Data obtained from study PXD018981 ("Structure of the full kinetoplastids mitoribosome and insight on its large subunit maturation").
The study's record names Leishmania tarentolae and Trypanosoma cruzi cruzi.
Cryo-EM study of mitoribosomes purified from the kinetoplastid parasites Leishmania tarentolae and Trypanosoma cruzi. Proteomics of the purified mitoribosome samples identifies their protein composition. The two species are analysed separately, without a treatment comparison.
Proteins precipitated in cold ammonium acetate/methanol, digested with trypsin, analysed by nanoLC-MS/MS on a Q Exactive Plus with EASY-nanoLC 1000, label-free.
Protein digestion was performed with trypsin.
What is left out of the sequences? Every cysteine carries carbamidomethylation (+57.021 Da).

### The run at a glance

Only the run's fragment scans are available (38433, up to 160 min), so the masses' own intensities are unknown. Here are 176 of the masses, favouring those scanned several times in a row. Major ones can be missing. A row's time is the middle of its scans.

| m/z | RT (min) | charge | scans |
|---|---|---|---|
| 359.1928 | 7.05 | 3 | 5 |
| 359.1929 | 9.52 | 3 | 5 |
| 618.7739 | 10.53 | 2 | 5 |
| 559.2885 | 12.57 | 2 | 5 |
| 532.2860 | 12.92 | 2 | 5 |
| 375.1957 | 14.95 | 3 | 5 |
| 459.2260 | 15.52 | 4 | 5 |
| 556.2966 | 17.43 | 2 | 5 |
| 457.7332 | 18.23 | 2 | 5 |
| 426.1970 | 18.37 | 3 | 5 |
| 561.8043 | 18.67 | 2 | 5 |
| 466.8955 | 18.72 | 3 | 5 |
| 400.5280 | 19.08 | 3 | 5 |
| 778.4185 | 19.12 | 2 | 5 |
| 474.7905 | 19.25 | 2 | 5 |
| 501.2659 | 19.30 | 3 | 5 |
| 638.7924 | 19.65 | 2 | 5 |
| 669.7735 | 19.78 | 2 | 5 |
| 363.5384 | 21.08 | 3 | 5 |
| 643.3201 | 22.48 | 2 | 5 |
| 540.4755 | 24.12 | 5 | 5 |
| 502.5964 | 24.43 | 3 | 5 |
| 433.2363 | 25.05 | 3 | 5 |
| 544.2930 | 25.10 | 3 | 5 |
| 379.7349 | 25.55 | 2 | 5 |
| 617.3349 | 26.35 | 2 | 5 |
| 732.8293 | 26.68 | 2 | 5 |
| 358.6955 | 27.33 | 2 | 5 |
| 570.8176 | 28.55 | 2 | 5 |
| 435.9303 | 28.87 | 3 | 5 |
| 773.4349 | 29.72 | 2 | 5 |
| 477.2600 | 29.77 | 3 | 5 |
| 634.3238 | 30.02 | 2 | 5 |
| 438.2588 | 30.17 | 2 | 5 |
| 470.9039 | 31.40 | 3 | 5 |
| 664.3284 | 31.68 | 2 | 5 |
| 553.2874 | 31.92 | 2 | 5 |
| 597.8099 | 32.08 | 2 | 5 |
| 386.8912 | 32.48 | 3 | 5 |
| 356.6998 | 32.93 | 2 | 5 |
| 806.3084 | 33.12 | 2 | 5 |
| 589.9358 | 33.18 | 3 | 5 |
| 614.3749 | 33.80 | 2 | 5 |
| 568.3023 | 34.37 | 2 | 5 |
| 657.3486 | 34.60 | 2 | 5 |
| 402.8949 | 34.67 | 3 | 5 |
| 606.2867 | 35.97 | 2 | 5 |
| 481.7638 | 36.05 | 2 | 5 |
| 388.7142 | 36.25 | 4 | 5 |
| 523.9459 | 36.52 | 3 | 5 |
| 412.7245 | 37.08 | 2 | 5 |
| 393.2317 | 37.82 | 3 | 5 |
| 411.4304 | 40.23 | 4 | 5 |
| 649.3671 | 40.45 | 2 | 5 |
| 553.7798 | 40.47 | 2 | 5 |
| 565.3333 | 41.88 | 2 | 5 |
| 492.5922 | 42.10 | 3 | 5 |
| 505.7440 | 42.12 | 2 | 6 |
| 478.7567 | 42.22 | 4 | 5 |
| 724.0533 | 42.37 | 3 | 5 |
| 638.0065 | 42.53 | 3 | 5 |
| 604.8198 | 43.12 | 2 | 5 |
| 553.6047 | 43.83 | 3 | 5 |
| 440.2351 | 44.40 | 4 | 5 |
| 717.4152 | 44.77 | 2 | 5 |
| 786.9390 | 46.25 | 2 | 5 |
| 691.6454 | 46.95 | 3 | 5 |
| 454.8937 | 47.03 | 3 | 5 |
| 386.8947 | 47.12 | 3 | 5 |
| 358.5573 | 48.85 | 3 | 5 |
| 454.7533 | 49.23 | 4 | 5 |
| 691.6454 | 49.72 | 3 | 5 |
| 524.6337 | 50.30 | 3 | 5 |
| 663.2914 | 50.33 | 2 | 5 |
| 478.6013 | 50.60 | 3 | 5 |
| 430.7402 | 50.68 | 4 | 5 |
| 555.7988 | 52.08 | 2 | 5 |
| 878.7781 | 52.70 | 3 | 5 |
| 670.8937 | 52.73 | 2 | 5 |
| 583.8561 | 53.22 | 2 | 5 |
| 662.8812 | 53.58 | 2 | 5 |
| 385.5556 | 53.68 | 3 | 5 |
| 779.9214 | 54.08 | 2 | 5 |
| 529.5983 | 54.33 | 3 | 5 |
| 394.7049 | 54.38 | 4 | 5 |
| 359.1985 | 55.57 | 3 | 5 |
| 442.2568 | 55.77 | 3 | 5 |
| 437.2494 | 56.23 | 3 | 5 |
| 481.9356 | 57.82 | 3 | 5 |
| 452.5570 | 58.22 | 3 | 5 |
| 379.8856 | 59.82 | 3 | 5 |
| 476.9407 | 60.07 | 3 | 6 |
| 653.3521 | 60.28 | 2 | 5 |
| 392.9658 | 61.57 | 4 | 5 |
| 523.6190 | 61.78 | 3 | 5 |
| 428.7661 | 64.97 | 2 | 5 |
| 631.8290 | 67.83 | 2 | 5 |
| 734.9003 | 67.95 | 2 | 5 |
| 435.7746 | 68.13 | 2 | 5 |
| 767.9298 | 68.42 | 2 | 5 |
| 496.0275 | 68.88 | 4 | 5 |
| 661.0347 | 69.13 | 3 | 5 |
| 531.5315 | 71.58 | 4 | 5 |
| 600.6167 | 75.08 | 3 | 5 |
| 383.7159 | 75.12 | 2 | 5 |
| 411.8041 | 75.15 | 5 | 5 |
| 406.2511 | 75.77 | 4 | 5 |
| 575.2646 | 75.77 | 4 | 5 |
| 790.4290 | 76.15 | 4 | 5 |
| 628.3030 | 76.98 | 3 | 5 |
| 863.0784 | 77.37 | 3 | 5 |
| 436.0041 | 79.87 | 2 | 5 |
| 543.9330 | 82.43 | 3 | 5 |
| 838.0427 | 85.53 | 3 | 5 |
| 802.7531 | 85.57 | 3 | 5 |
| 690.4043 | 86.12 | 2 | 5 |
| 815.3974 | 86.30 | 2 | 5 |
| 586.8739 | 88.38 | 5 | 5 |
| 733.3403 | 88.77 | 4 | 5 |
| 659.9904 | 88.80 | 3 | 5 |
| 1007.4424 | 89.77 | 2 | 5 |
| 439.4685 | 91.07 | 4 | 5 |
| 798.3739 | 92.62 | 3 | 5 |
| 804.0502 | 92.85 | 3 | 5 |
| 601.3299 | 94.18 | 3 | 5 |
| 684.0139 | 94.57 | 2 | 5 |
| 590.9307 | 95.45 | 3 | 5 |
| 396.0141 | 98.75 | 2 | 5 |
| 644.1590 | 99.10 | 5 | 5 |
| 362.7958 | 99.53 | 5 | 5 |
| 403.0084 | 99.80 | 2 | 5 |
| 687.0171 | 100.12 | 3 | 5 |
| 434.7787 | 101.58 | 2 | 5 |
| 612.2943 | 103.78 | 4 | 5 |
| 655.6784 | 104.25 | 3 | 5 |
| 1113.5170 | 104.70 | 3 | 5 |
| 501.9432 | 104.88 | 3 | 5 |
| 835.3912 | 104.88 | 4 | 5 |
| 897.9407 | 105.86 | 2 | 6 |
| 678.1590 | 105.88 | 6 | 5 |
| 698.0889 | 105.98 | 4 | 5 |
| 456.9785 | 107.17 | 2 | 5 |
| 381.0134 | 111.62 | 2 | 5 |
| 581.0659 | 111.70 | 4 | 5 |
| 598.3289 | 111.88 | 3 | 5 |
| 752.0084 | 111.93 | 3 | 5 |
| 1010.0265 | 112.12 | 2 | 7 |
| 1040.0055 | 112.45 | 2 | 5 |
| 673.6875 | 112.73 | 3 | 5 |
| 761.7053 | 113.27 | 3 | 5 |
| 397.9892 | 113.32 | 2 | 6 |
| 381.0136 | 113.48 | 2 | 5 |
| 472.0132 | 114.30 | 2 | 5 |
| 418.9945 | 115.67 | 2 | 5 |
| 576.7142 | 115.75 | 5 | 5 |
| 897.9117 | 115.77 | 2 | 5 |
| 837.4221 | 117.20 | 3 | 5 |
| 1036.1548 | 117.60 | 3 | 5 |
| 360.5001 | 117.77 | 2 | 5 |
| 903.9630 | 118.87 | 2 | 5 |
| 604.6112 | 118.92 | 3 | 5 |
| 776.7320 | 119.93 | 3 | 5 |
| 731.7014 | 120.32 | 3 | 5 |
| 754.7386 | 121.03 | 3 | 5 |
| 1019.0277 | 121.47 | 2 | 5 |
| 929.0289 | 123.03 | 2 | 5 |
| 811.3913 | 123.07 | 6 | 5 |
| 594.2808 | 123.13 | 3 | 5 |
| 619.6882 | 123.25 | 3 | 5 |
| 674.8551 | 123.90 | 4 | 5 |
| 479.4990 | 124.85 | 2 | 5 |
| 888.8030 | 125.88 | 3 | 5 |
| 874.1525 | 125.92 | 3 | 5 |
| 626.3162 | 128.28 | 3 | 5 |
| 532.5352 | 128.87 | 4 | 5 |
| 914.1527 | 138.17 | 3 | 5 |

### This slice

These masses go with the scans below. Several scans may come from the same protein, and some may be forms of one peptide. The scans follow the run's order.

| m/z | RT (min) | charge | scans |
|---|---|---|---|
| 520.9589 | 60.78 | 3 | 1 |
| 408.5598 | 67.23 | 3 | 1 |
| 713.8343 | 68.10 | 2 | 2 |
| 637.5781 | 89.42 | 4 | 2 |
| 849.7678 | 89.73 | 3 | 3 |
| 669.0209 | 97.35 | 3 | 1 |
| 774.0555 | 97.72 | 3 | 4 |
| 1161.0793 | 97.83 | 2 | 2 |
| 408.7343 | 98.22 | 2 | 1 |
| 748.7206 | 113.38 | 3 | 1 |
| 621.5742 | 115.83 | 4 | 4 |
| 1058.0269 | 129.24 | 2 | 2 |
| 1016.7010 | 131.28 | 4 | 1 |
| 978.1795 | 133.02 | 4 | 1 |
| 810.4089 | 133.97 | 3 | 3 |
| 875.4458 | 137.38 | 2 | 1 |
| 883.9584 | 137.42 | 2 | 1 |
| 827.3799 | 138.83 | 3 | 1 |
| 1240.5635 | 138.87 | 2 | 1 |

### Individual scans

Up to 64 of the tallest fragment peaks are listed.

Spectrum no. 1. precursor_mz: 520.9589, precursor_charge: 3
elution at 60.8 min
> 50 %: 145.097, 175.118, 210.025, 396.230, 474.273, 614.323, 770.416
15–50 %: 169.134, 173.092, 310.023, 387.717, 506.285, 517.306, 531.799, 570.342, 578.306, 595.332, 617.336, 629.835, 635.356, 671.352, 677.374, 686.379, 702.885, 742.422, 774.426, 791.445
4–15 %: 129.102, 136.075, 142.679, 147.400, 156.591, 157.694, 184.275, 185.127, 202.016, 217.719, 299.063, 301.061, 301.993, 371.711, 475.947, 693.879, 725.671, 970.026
Putative peptide: TALGRN[+0.9840]GVPVTYRR
Posterior probability: 0.85
Not ruled out: something unlisted, 0.15
Ions assigned:
175.12: y1
396.23: y6++
770.42: b8
474.27: y8++
614.32: b6
145.10: a2
742.42: a8
578.31: y4-NH3
173.09: b2
686.38: y12-NH3++
629.84: y11-NH3++
595.33: y4
677.37: y5-NH3
671.35: b7
791.45: y6
774.43: y6-NH3
387.72: y6-NH3++
693.88: b13++
185.13: internal-AL
136.08: imm. Y

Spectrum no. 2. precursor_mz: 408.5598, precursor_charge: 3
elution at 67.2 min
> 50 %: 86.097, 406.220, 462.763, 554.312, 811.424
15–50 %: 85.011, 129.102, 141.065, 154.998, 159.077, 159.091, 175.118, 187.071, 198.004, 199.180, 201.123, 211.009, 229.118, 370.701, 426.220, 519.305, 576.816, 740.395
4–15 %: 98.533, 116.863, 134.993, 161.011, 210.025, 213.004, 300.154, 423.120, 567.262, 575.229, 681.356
Putative peptide: ADLLAWKNHR
Posterior probability: 0.99
Ions assigned:
86.10: imm. L/I
406.22: y6++
811.42: y6
462.76: y7++
554.31: y4
740.40: y5
426.22: y3
576.82: y9++
159.09: imm. W
519.31: y8++
159.08: a2
229.12: internal-DL
175.12: y1
201.12: internal-DL-CO
370.70: y5++
187.07: b2
300.15: b3

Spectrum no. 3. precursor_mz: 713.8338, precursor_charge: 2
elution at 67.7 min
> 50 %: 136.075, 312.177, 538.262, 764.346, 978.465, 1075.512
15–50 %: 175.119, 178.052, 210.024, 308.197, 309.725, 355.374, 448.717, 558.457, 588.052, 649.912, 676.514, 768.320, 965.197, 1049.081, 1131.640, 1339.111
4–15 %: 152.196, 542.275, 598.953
Putative peptide: TSYPPLPDEDHR
Posterior probability: 0.90
Ions assigned:
312.18: y2
136.08: imm. Y
538.26: y9++
978.47: y8
1075.51: y9
768.32: y6
175.12: y1
308.20: internal-PPL

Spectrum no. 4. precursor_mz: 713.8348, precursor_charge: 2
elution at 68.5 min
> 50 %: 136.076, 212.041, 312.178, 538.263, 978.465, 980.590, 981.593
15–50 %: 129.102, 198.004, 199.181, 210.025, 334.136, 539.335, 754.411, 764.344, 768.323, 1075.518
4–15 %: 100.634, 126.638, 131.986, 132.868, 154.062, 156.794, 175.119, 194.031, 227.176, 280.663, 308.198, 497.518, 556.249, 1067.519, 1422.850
Same precursor as scan 3. Shared peaks include that scan's y1, y2, y6, y8, y9 and y9++.
Putative peptide: TSYPPLPDEDHR
Posterior probability: 0.99
Ions assigned:
312.18: y2
538.26: y9++
978.47: y8
136.08: imm. Y
768.32: y6
1075.52: y9
175.12: y1
556.25: y4
308.20: internal-PPL

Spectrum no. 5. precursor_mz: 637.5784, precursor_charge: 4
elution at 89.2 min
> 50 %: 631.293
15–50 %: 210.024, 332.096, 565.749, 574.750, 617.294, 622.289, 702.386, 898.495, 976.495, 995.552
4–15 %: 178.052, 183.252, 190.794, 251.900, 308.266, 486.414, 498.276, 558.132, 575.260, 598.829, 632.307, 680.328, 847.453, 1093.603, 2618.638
Putative peptide: ARKCEETGESLPPPPPVSELTPR
Posterior probability: 0.60
Not ruled out: something unlisted, 0.40
Ions assigned:
631.29: b11++
898.50: y8
995.55: y9
622.29: b11-H2O++
574.75: b10++
565.75: b10-H2O++
702.39: y6
498.28: y9++

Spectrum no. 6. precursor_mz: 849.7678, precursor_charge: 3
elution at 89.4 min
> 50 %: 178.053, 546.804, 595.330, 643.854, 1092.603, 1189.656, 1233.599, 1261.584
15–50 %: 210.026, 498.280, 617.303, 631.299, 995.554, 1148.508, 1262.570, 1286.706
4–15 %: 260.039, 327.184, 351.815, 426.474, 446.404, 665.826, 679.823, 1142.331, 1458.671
Putative peptide: ARKCEETGESLPPPPPVSELTPR
Posterior probability: 0.60
Not ruled out: something unlisted, 0.40
Ions assigned:
643.85: y12++
546.80: y10++
1261.58: b11
1189.66: y11
1092.60: y10
595.33: y11++
1286.71: y12
498.28: y9++
995.55: y9
631.30: b11++
1148.51: b10
679.82: b12++

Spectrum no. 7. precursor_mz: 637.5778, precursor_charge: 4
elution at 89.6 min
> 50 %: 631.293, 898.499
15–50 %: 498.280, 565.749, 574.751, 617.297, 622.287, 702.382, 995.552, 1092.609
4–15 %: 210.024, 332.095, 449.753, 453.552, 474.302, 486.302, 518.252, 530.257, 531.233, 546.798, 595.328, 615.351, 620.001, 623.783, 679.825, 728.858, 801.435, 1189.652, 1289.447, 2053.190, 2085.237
Putative peptide: ARKCEETGESLPPPPPVSELTPR
Posterior probability: 0.99
Ions assigned:
631.29: b11++
898.50: y8
995.55: y9
622.29: b11-H2O++
702.38: y6
574.75: b10++
565.75: b10-H2O++
1092.61: y10
498.28: y9++
486.30: y4
679.83: b12++
518.25: b14+++
546.80: y10++
531.23: b9++
801.44: y7
1189.65: y11
453.55: b12+++
449.75: y8++
615.35: y5
595.33: y11++

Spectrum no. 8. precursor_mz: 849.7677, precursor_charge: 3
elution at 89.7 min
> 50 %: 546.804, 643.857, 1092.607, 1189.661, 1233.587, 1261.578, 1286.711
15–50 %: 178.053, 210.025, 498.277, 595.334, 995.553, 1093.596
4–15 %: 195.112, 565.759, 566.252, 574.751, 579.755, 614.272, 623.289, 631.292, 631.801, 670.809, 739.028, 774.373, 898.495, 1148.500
Same neutral mass as scan 7, at another charge and at about the same time. Shared peaks include that scan's b11++, y8, y9, y9++, y10, y10++, y11 and y11++.
Putative peptide: ARKCEETGESLPPPPPVSELTPR
Posterior probability: 0.90
Ions assigned:
643.86: y12++
1261.58: b11
1233.59: a11
546.80: y10++
1189.66: y11
1092.61: y10
1286.71: y12
595.33: y11++
498.28: y9++
995.55: y9
631.29: b11++
195.11: internal-PP
898.50: y8
574.75: b10++
670.81: b12-H2O++
1148.50: b10

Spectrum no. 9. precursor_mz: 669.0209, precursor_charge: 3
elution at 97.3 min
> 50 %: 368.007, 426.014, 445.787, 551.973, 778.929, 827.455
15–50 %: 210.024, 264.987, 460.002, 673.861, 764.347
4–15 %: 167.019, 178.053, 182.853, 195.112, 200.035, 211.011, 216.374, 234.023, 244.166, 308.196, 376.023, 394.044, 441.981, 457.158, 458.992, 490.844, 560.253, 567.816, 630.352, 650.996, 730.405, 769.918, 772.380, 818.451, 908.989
Putative peptide: TSYPPLPDEDHRLLVPR
Posterior probability: 0.90
Ions assigned:
778.93: y13++
445.79: y7++
827.46: y14++
551.97: y14+++
673.86: y11++
908.99: y15++
730.41: y12++
818.45: y14-H2O++
567.82: y9++
457.16: internal-PDED
769.92: y13-H2O++
308.20: internal-PPL
195.11: internal-PP

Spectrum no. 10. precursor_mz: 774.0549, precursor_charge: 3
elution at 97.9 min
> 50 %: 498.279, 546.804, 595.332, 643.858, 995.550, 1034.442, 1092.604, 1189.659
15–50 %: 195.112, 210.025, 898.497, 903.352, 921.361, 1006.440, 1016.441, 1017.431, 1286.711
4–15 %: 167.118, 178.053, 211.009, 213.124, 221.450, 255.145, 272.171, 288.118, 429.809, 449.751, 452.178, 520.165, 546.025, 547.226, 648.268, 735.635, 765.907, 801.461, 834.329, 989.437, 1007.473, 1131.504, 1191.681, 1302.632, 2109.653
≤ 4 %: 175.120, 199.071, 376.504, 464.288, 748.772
Relative to scan 8, this peptide measures about 227.14 Da lighter. Recurring here: scan 8's y9, y9++, y10, y10++, y11, y11++, y12 and y12++. Moved by the same mass: that scan's b10 to 921.36 (b8 here), b11 to 1034.44 (b9 here).
Putative peptide: KCEETGESLPPPPPVSELTPR
Posterior probability: 0.99
Ions assigned:
643.86: y12++
1092.60: y10
546.80: y10++
1189.66: y11
1034.44: b9
595.33: y11++
995.55: y9
498.28: y9++
898.50: y8
903.35: b8-H2O
1286.71: y12
921.36: b8
1016.44: b9-H2O
195.11: internal-PP
1017.43: b9-NH3
449.75: y8++
834.33: b7
167.12: internal-PP-CO
452.18: b8-H2O++
648.27: b5
1131.50: b10
272.17: y2
255.15: y2-NH3
288.12: internal-ETG
175.12: y1

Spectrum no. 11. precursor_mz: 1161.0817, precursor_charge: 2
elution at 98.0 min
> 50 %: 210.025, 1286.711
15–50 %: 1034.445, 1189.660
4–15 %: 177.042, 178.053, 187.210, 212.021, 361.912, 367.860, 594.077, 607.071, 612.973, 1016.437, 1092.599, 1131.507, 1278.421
Putative peptide: KCEETGESLPPPPPVSELTPR picked at isotope +1
Posterior probability: 0.60
Not ruled out: something unlisted, 0.40
Ions assigned:
1286.71: y12
1034.45: b9
1189.66: y11
1016.44: b9-H2O
1092.60: y10
1131.51: b10

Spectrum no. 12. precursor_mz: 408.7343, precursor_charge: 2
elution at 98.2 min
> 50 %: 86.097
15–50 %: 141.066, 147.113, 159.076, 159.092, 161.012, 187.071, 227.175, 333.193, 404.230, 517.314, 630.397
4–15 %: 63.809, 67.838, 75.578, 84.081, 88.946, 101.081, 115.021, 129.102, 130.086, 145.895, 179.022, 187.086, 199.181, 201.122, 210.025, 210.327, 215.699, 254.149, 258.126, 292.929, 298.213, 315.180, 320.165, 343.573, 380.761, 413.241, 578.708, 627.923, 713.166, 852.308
Compared with scan 2, the neutral mass is about 407.20 Da lighter. Recurring here: scan 2's b2. Shifted by that mass: scan 2's y4 to 147.11 (y1 here), y5 to 333.19 (y2 here), y6 to 404.23 (y3 here).
Putative peptide: ADLLAWK
Posterior probability: 0.99
Ions assigned:
86.10: imm. L/I
333.19: y2
404.23: y3
159.08: a2
159.09: imm. W
147.11: y1
187.07: b2
517.31: y4
630.40: y5
227.18: internal-LL
258.13: internal-AW
298.21: internal-LLA
130.09: y1-NH3
129.10: y1-H2O
199.18: internal-LL-CO
84.08: imm. K-NH3
413.24: b4
315.18: y2-H2O

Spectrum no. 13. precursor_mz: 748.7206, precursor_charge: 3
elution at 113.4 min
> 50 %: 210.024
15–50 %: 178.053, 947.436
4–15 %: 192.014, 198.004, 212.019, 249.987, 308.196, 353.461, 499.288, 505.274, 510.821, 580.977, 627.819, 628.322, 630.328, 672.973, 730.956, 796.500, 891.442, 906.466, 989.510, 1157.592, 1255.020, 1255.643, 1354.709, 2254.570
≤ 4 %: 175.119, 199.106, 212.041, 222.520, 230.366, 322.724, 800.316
Putative peptide: KGDVVMPYVPPLPTEDAGTTR picked at isotope +1
Posterior probability: 0.90
Ions assigned:
947.44: y9
628.32: y12++ M+1
989.51: b9
627.82: y12++
505.27: y5
308.20: internal-PPL
630.33: b6
1157.59: y11
499.29: b5
175.12: y1

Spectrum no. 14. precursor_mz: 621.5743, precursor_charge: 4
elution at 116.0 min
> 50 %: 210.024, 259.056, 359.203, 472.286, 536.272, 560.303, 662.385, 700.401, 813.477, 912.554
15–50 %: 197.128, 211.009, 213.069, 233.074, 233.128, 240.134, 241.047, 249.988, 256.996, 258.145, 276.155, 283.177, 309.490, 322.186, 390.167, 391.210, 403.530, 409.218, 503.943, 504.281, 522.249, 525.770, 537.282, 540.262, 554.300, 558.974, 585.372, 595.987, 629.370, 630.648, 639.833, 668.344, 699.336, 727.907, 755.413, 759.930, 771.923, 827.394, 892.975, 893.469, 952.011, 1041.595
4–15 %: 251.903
Putative peptide: [-17.0265]-QIEKLPRPQALHDFQYPYEK
Posterior probability: 0.90
Ions assigned:
536.27: y4
755.41: b13++
629.37: b11++
504.28: b13+++ M+1
893.47: b15++ M+1
699.34: y5
197.13: a2
892.98: b15++
827.39: y6
503.94: b13+++
276.16: y2
258.15: y2-H2O

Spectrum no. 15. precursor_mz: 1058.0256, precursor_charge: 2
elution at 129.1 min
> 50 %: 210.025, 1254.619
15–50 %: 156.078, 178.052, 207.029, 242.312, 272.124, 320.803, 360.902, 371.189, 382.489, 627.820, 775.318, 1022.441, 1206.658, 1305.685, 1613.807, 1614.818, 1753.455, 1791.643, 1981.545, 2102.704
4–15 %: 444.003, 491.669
Putative peptide: GDVVMPYVPPLPTEDAGTTR
Posterior probability: 0.60
Not ruled out: something unlisted, 0.40
Ions assigned:
1254.62: y12
627.82: y12++
1614.82: y15 M+1
1613.81: y15
272.12: b3
371.19: b4

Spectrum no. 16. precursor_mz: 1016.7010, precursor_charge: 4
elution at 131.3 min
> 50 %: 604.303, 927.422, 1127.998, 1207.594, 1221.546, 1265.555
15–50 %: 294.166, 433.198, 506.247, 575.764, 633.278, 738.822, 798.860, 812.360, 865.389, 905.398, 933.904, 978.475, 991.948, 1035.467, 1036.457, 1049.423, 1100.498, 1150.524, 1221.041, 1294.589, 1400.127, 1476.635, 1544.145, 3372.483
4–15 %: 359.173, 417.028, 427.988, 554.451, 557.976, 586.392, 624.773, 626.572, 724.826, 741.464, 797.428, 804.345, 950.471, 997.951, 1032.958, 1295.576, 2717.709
Putative peptide: HRPDGSTNIGDDPNFWGQSEPTMMAN[+0.9840]GSMQSLWSRR
Posterior probability: 0.90
Ions assigned:
1128.00: y20++
1265.56: b12
927.42: y16++
1221.55: y21++ M+1
604.30: y10++
1207.59: y10
1035.47: y18++
812.36: b15++
633.28: b12++
1221.04: y21++
506.25: b4
865.39: b8
294.17: b2
1150.52: b11
1400.13: y24++
433.20: b8++
1294.59: y22++
978.48: b9
905.40: b16++
738.82: b14++
991.95: y17++
933.90: b17++
1476.64: b14
575.76: b11++
997.95: b18++
359.17: internal-PNF
1032.96: b19-NH3++
624.77: b12-NH3++

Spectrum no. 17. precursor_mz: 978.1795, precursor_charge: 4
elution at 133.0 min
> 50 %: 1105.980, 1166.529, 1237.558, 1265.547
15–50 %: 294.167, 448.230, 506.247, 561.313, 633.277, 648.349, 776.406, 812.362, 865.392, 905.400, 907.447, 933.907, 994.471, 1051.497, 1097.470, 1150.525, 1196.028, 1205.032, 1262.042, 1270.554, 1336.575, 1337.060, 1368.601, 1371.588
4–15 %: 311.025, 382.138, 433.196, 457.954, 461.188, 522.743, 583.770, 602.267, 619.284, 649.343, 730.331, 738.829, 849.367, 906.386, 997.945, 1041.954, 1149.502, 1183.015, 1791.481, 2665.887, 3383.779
Putative peptide: HRPDGSTNIGDDPNFWGQSEPTMMAN[+0.9840]GSMQSLWSR picked at isotope +2
Posterior probability: 0.90
Ions assigned:
1166.53: y10
1237.56: y11
1105.98: b20++
1265.55: b12
1196.03: b22-H2O++
648.35: y5
776.41: y6
448.23: y3
1270.55: b23++
1051.50: y9
1368.60: y12
907.45: y7
812.36: b15++
506.25: b4
1097.47: b20-NH3++
994.47: y8
1205.03: b22++
294.17: b2
905.40: b16++
1262.04: b23-NH3++
865.39: b8
1150.53: b11
633.28: b12++
1371.59: b25++
933.91: b17++
561.31: y4
1149.50: y10-NH3
433.20: b8++
461.19: internal-PTMM
583.77: y10++
997.95: b18++
730.33: internal-PNFWGQ
619.28: y11++
738.83: b14++
849.37: y15++

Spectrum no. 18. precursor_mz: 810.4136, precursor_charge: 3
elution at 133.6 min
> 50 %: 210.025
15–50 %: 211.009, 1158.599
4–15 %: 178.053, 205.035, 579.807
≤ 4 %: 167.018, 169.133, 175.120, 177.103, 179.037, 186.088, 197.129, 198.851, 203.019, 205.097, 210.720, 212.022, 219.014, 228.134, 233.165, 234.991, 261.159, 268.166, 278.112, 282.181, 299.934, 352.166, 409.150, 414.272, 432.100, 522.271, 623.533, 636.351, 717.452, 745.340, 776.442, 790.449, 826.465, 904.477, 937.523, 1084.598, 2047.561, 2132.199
Putative peptide: GFFLNYMVANLPGGGNGPHAPVAK picked at isotope +1
Posterior probability: 0.90
Ions assigned:
1158.60: y13
579.81: y13++
414.27: y4
205.10: b2
352.17: b3
177.10: a2
776.44: y8
636.35: y14++

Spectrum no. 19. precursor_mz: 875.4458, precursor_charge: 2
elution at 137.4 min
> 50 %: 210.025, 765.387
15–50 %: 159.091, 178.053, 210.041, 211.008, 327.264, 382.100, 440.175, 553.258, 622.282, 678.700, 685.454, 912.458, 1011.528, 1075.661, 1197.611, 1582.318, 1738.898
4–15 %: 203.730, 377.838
Putative peptide: [-17.0265]-QDVNLSVVFPGTYATR
Posterior probability: 0.90
Ions assigned:
765.39: y7
1011.53: y9
912.46: y8
1197.61: y11
440.18: b4
553.26: b5
622.28: b6-H2O
210.04: b2-NH3

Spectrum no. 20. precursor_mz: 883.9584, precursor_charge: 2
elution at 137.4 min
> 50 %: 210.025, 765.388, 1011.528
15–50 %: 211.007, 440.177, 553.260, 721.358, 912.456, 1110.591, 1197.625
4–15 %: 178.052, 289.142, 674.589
Relative to scan 19, this peptide measures about 17.03 Da heavier. The peaks in common include scan 19's y7, y8, y9 and y11.
Putative peptide: QDVNLSVVFPGTYATR
Posterior probability: 0.90
Ions assigned:
765.39: y7
1011.53: y9
553.26: b5-NH3
912.46: y8
1197.63: y11
440.18: b4-NH3
1110.59: y10

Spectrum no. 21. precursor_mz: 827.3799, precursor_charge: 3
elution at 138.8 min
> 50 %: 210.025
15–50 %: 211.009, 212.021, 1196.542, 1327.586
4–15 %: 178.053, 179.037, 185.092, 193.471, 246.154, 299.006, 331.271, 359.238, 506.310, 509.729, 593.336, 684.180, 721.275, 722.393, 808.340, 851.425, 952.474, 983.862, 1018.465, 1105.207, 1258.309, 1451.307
Putative peptide: QSDYASSLTTVMDETEESFIAR
Posterior probability: 0.90
Ions assigned:
1327.59: y11
1196.54: y10
722.39: y6
952.47: y8
359.24: y3
851.43: y7
593.34: y5
506.31: y4
721.28: b7-H2O
246.15: y2

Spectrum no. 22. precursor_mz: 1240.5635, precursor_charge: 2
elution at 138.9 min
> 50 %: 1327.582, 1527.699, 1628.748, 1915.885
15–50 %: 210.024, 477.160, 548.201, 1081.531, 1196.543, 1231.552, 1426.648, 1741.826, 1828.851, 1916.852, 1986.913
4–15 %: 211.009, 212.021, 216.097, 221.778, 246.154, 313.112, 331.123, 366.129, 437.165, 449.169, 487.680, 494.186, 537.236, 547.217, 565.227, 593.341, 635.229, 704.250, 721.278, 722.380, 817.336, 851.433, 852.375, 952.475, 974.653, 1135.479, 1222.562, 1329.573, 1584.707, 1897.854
The same neutral mass as scan 21, at another charge and at about the same time. Shared peaks include scan 21's y2, y5, y6, y7, y8, y10 and y11.
Putative peptide: QSDYASSLTTVMDETEESFIAR
Posterior probability: 0.99
Ions assigned:
1628.75: y14
1327.58: y11
1527.70: y13
1915.89: y17
1426.65: y12
1196.54: y10
1741.83: y15
1828.85: y16
1081.53: y9
548.20: b5-NH3
1231.55: precursor-H2O++
1986.91: y18
477.16: b4-NH3
952.48: y8
331.12: b3
722.38: y6
313.11: b3-H2O
246.15: y2
366.13: internal-SDY
721.28: b7-H2O
437.17: internal-SDYA
1897.85: y17-H2O
851.43: y7
494.19: b4
852.38: b8
635.23: b6-NH3
565.23: b5
216.10: b2
593.34: y5
547.22: b5-H2O

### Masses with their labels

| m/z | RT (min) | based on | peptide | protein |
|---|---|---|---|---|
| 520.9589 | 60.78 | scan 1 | TALGRN[+0.9840]GVPVTYRR | Phosphatidylethanolamine-binding protein (A0A7J6Y9Z4) |
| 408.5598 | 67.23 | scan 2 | ADLLAWKNHR | Phosphatidylethanolamine-binding protein (A0A7J6Y9Z4) |
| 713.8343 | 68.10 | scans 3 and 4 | TSYPPLPDEDHR | Phosphatidylethanolamine-binding protein (A0A7J6Y9Z4) |
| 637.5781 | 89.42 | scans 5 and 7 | ARKCEETGESLPPPPPVSELTPR | Phosphatidylethanolamine-binding protein (A0A7J6Y9Z4) |
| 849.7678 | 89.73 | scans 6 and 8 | ARKCEETGESLPPPPPVSELTPR | Phosphatidylethanolamine-binding protein (A0A7J6Y9Z4) |
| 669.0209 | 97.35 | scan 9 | TSYPPLPDEDHRLLVPR | Phosphatidylethanolamine-binding protein (A0A7J6Y9Z4) |
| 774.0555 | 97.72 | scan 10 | KCEETGESLPPPPPVSELTPR | Phosphatidylethanolamine-binding protein (A0A7J6Y9Z4) |
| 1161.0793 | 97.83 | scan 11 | KCEETGESLPPPPPVSELTPR picked at isotope +1 (uncertain) | Phosphatidylethanolamine-binding protein (A0A7J6Y9Z4), if the peptide is right |
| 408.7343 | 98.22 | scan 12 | ADLLAWK | Phosphatidylethanolamine-binding protein (A0A7J6Y9Z4) |
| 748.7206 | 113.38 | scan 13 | KGDVVMPYVPPLPTEDAGTTR picked at isotope +1 | Phosphatidylethanolamine-binding protein (A0A7J6Y9Z4) |
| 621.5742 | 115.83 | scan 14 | [-17.0265]-QIEKLPRPQALHDFQYPYEK | Phosphatidylethanolamine-binding protein (A0A7J6Y9Z4) |
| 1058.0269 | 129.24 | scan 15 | GDVVMPYVPPLPTEDAGTTR (uncertain) | Phosphatidylethanolamine-binding protein (A0A7J6Y9Z4), if the peptide is right |
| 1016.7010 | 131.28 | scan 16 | HRPDGSTNIGDDPNFWGQSEPTMMAN[+0.9840]GSMQSLWSRR | Phosphatidylethanolamine-binding protein (A0A7J6Y9Z4) |
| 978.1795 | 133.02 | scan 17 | HRPDGSTNIGDDPNFWGQSEPTMMAN[+0.9840]GSMQSLWSR picked at isotope +2 | Phosphatidylethanolamine-binding protein (A0A7J6Y9Z4) |
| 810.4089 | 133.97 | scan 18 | GFFLNYMVANLPGGGNGPHAPVAK picked at isotope +1 | Phosphatidylethanolamine-binding protein (A0A7J6Y9Z4) |
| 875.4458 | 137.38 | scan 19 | [-17.0265]-QDVNLSVVFPGTYATR | Phosphatidylethanolamine-binding protein (A0A7J6Y9Z4) |
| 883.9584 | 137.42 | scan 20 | QDVNLSVVFPGTYATR | Phosphatidylethanolamine-binding protein (A0A7J6Y9Z4) |
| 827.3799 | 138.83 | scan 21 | QSDYASSLTTVMDETEESFIAR | Phosphatidylethanolamine-binding protein (A0A7J6Y9Z4) |
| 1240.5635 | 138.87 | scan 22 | QSDYASSLTTVMDETEESFIAR | Phosphatidylethanolamine-binding protein (A0A7J6Y9Z4) |

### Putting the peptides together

- Scans 1, 2, 3, 4, 7, 8, 9, 10, 12, 13, 14, 16, 17, 18, 19, 20, 21 and 22: 14 peptides of Phosphatidylethanolamine-binding protein (ECC02_003669, A0A7J6Y9Z4, Trypanosoma cruzi). These scans cover residues 56-75, 118-144, 166-204, 271-294, 306-326, 334-355 and 441-490 of its 490 residues. Scans 5, 6, 11 and 15 may belong here too.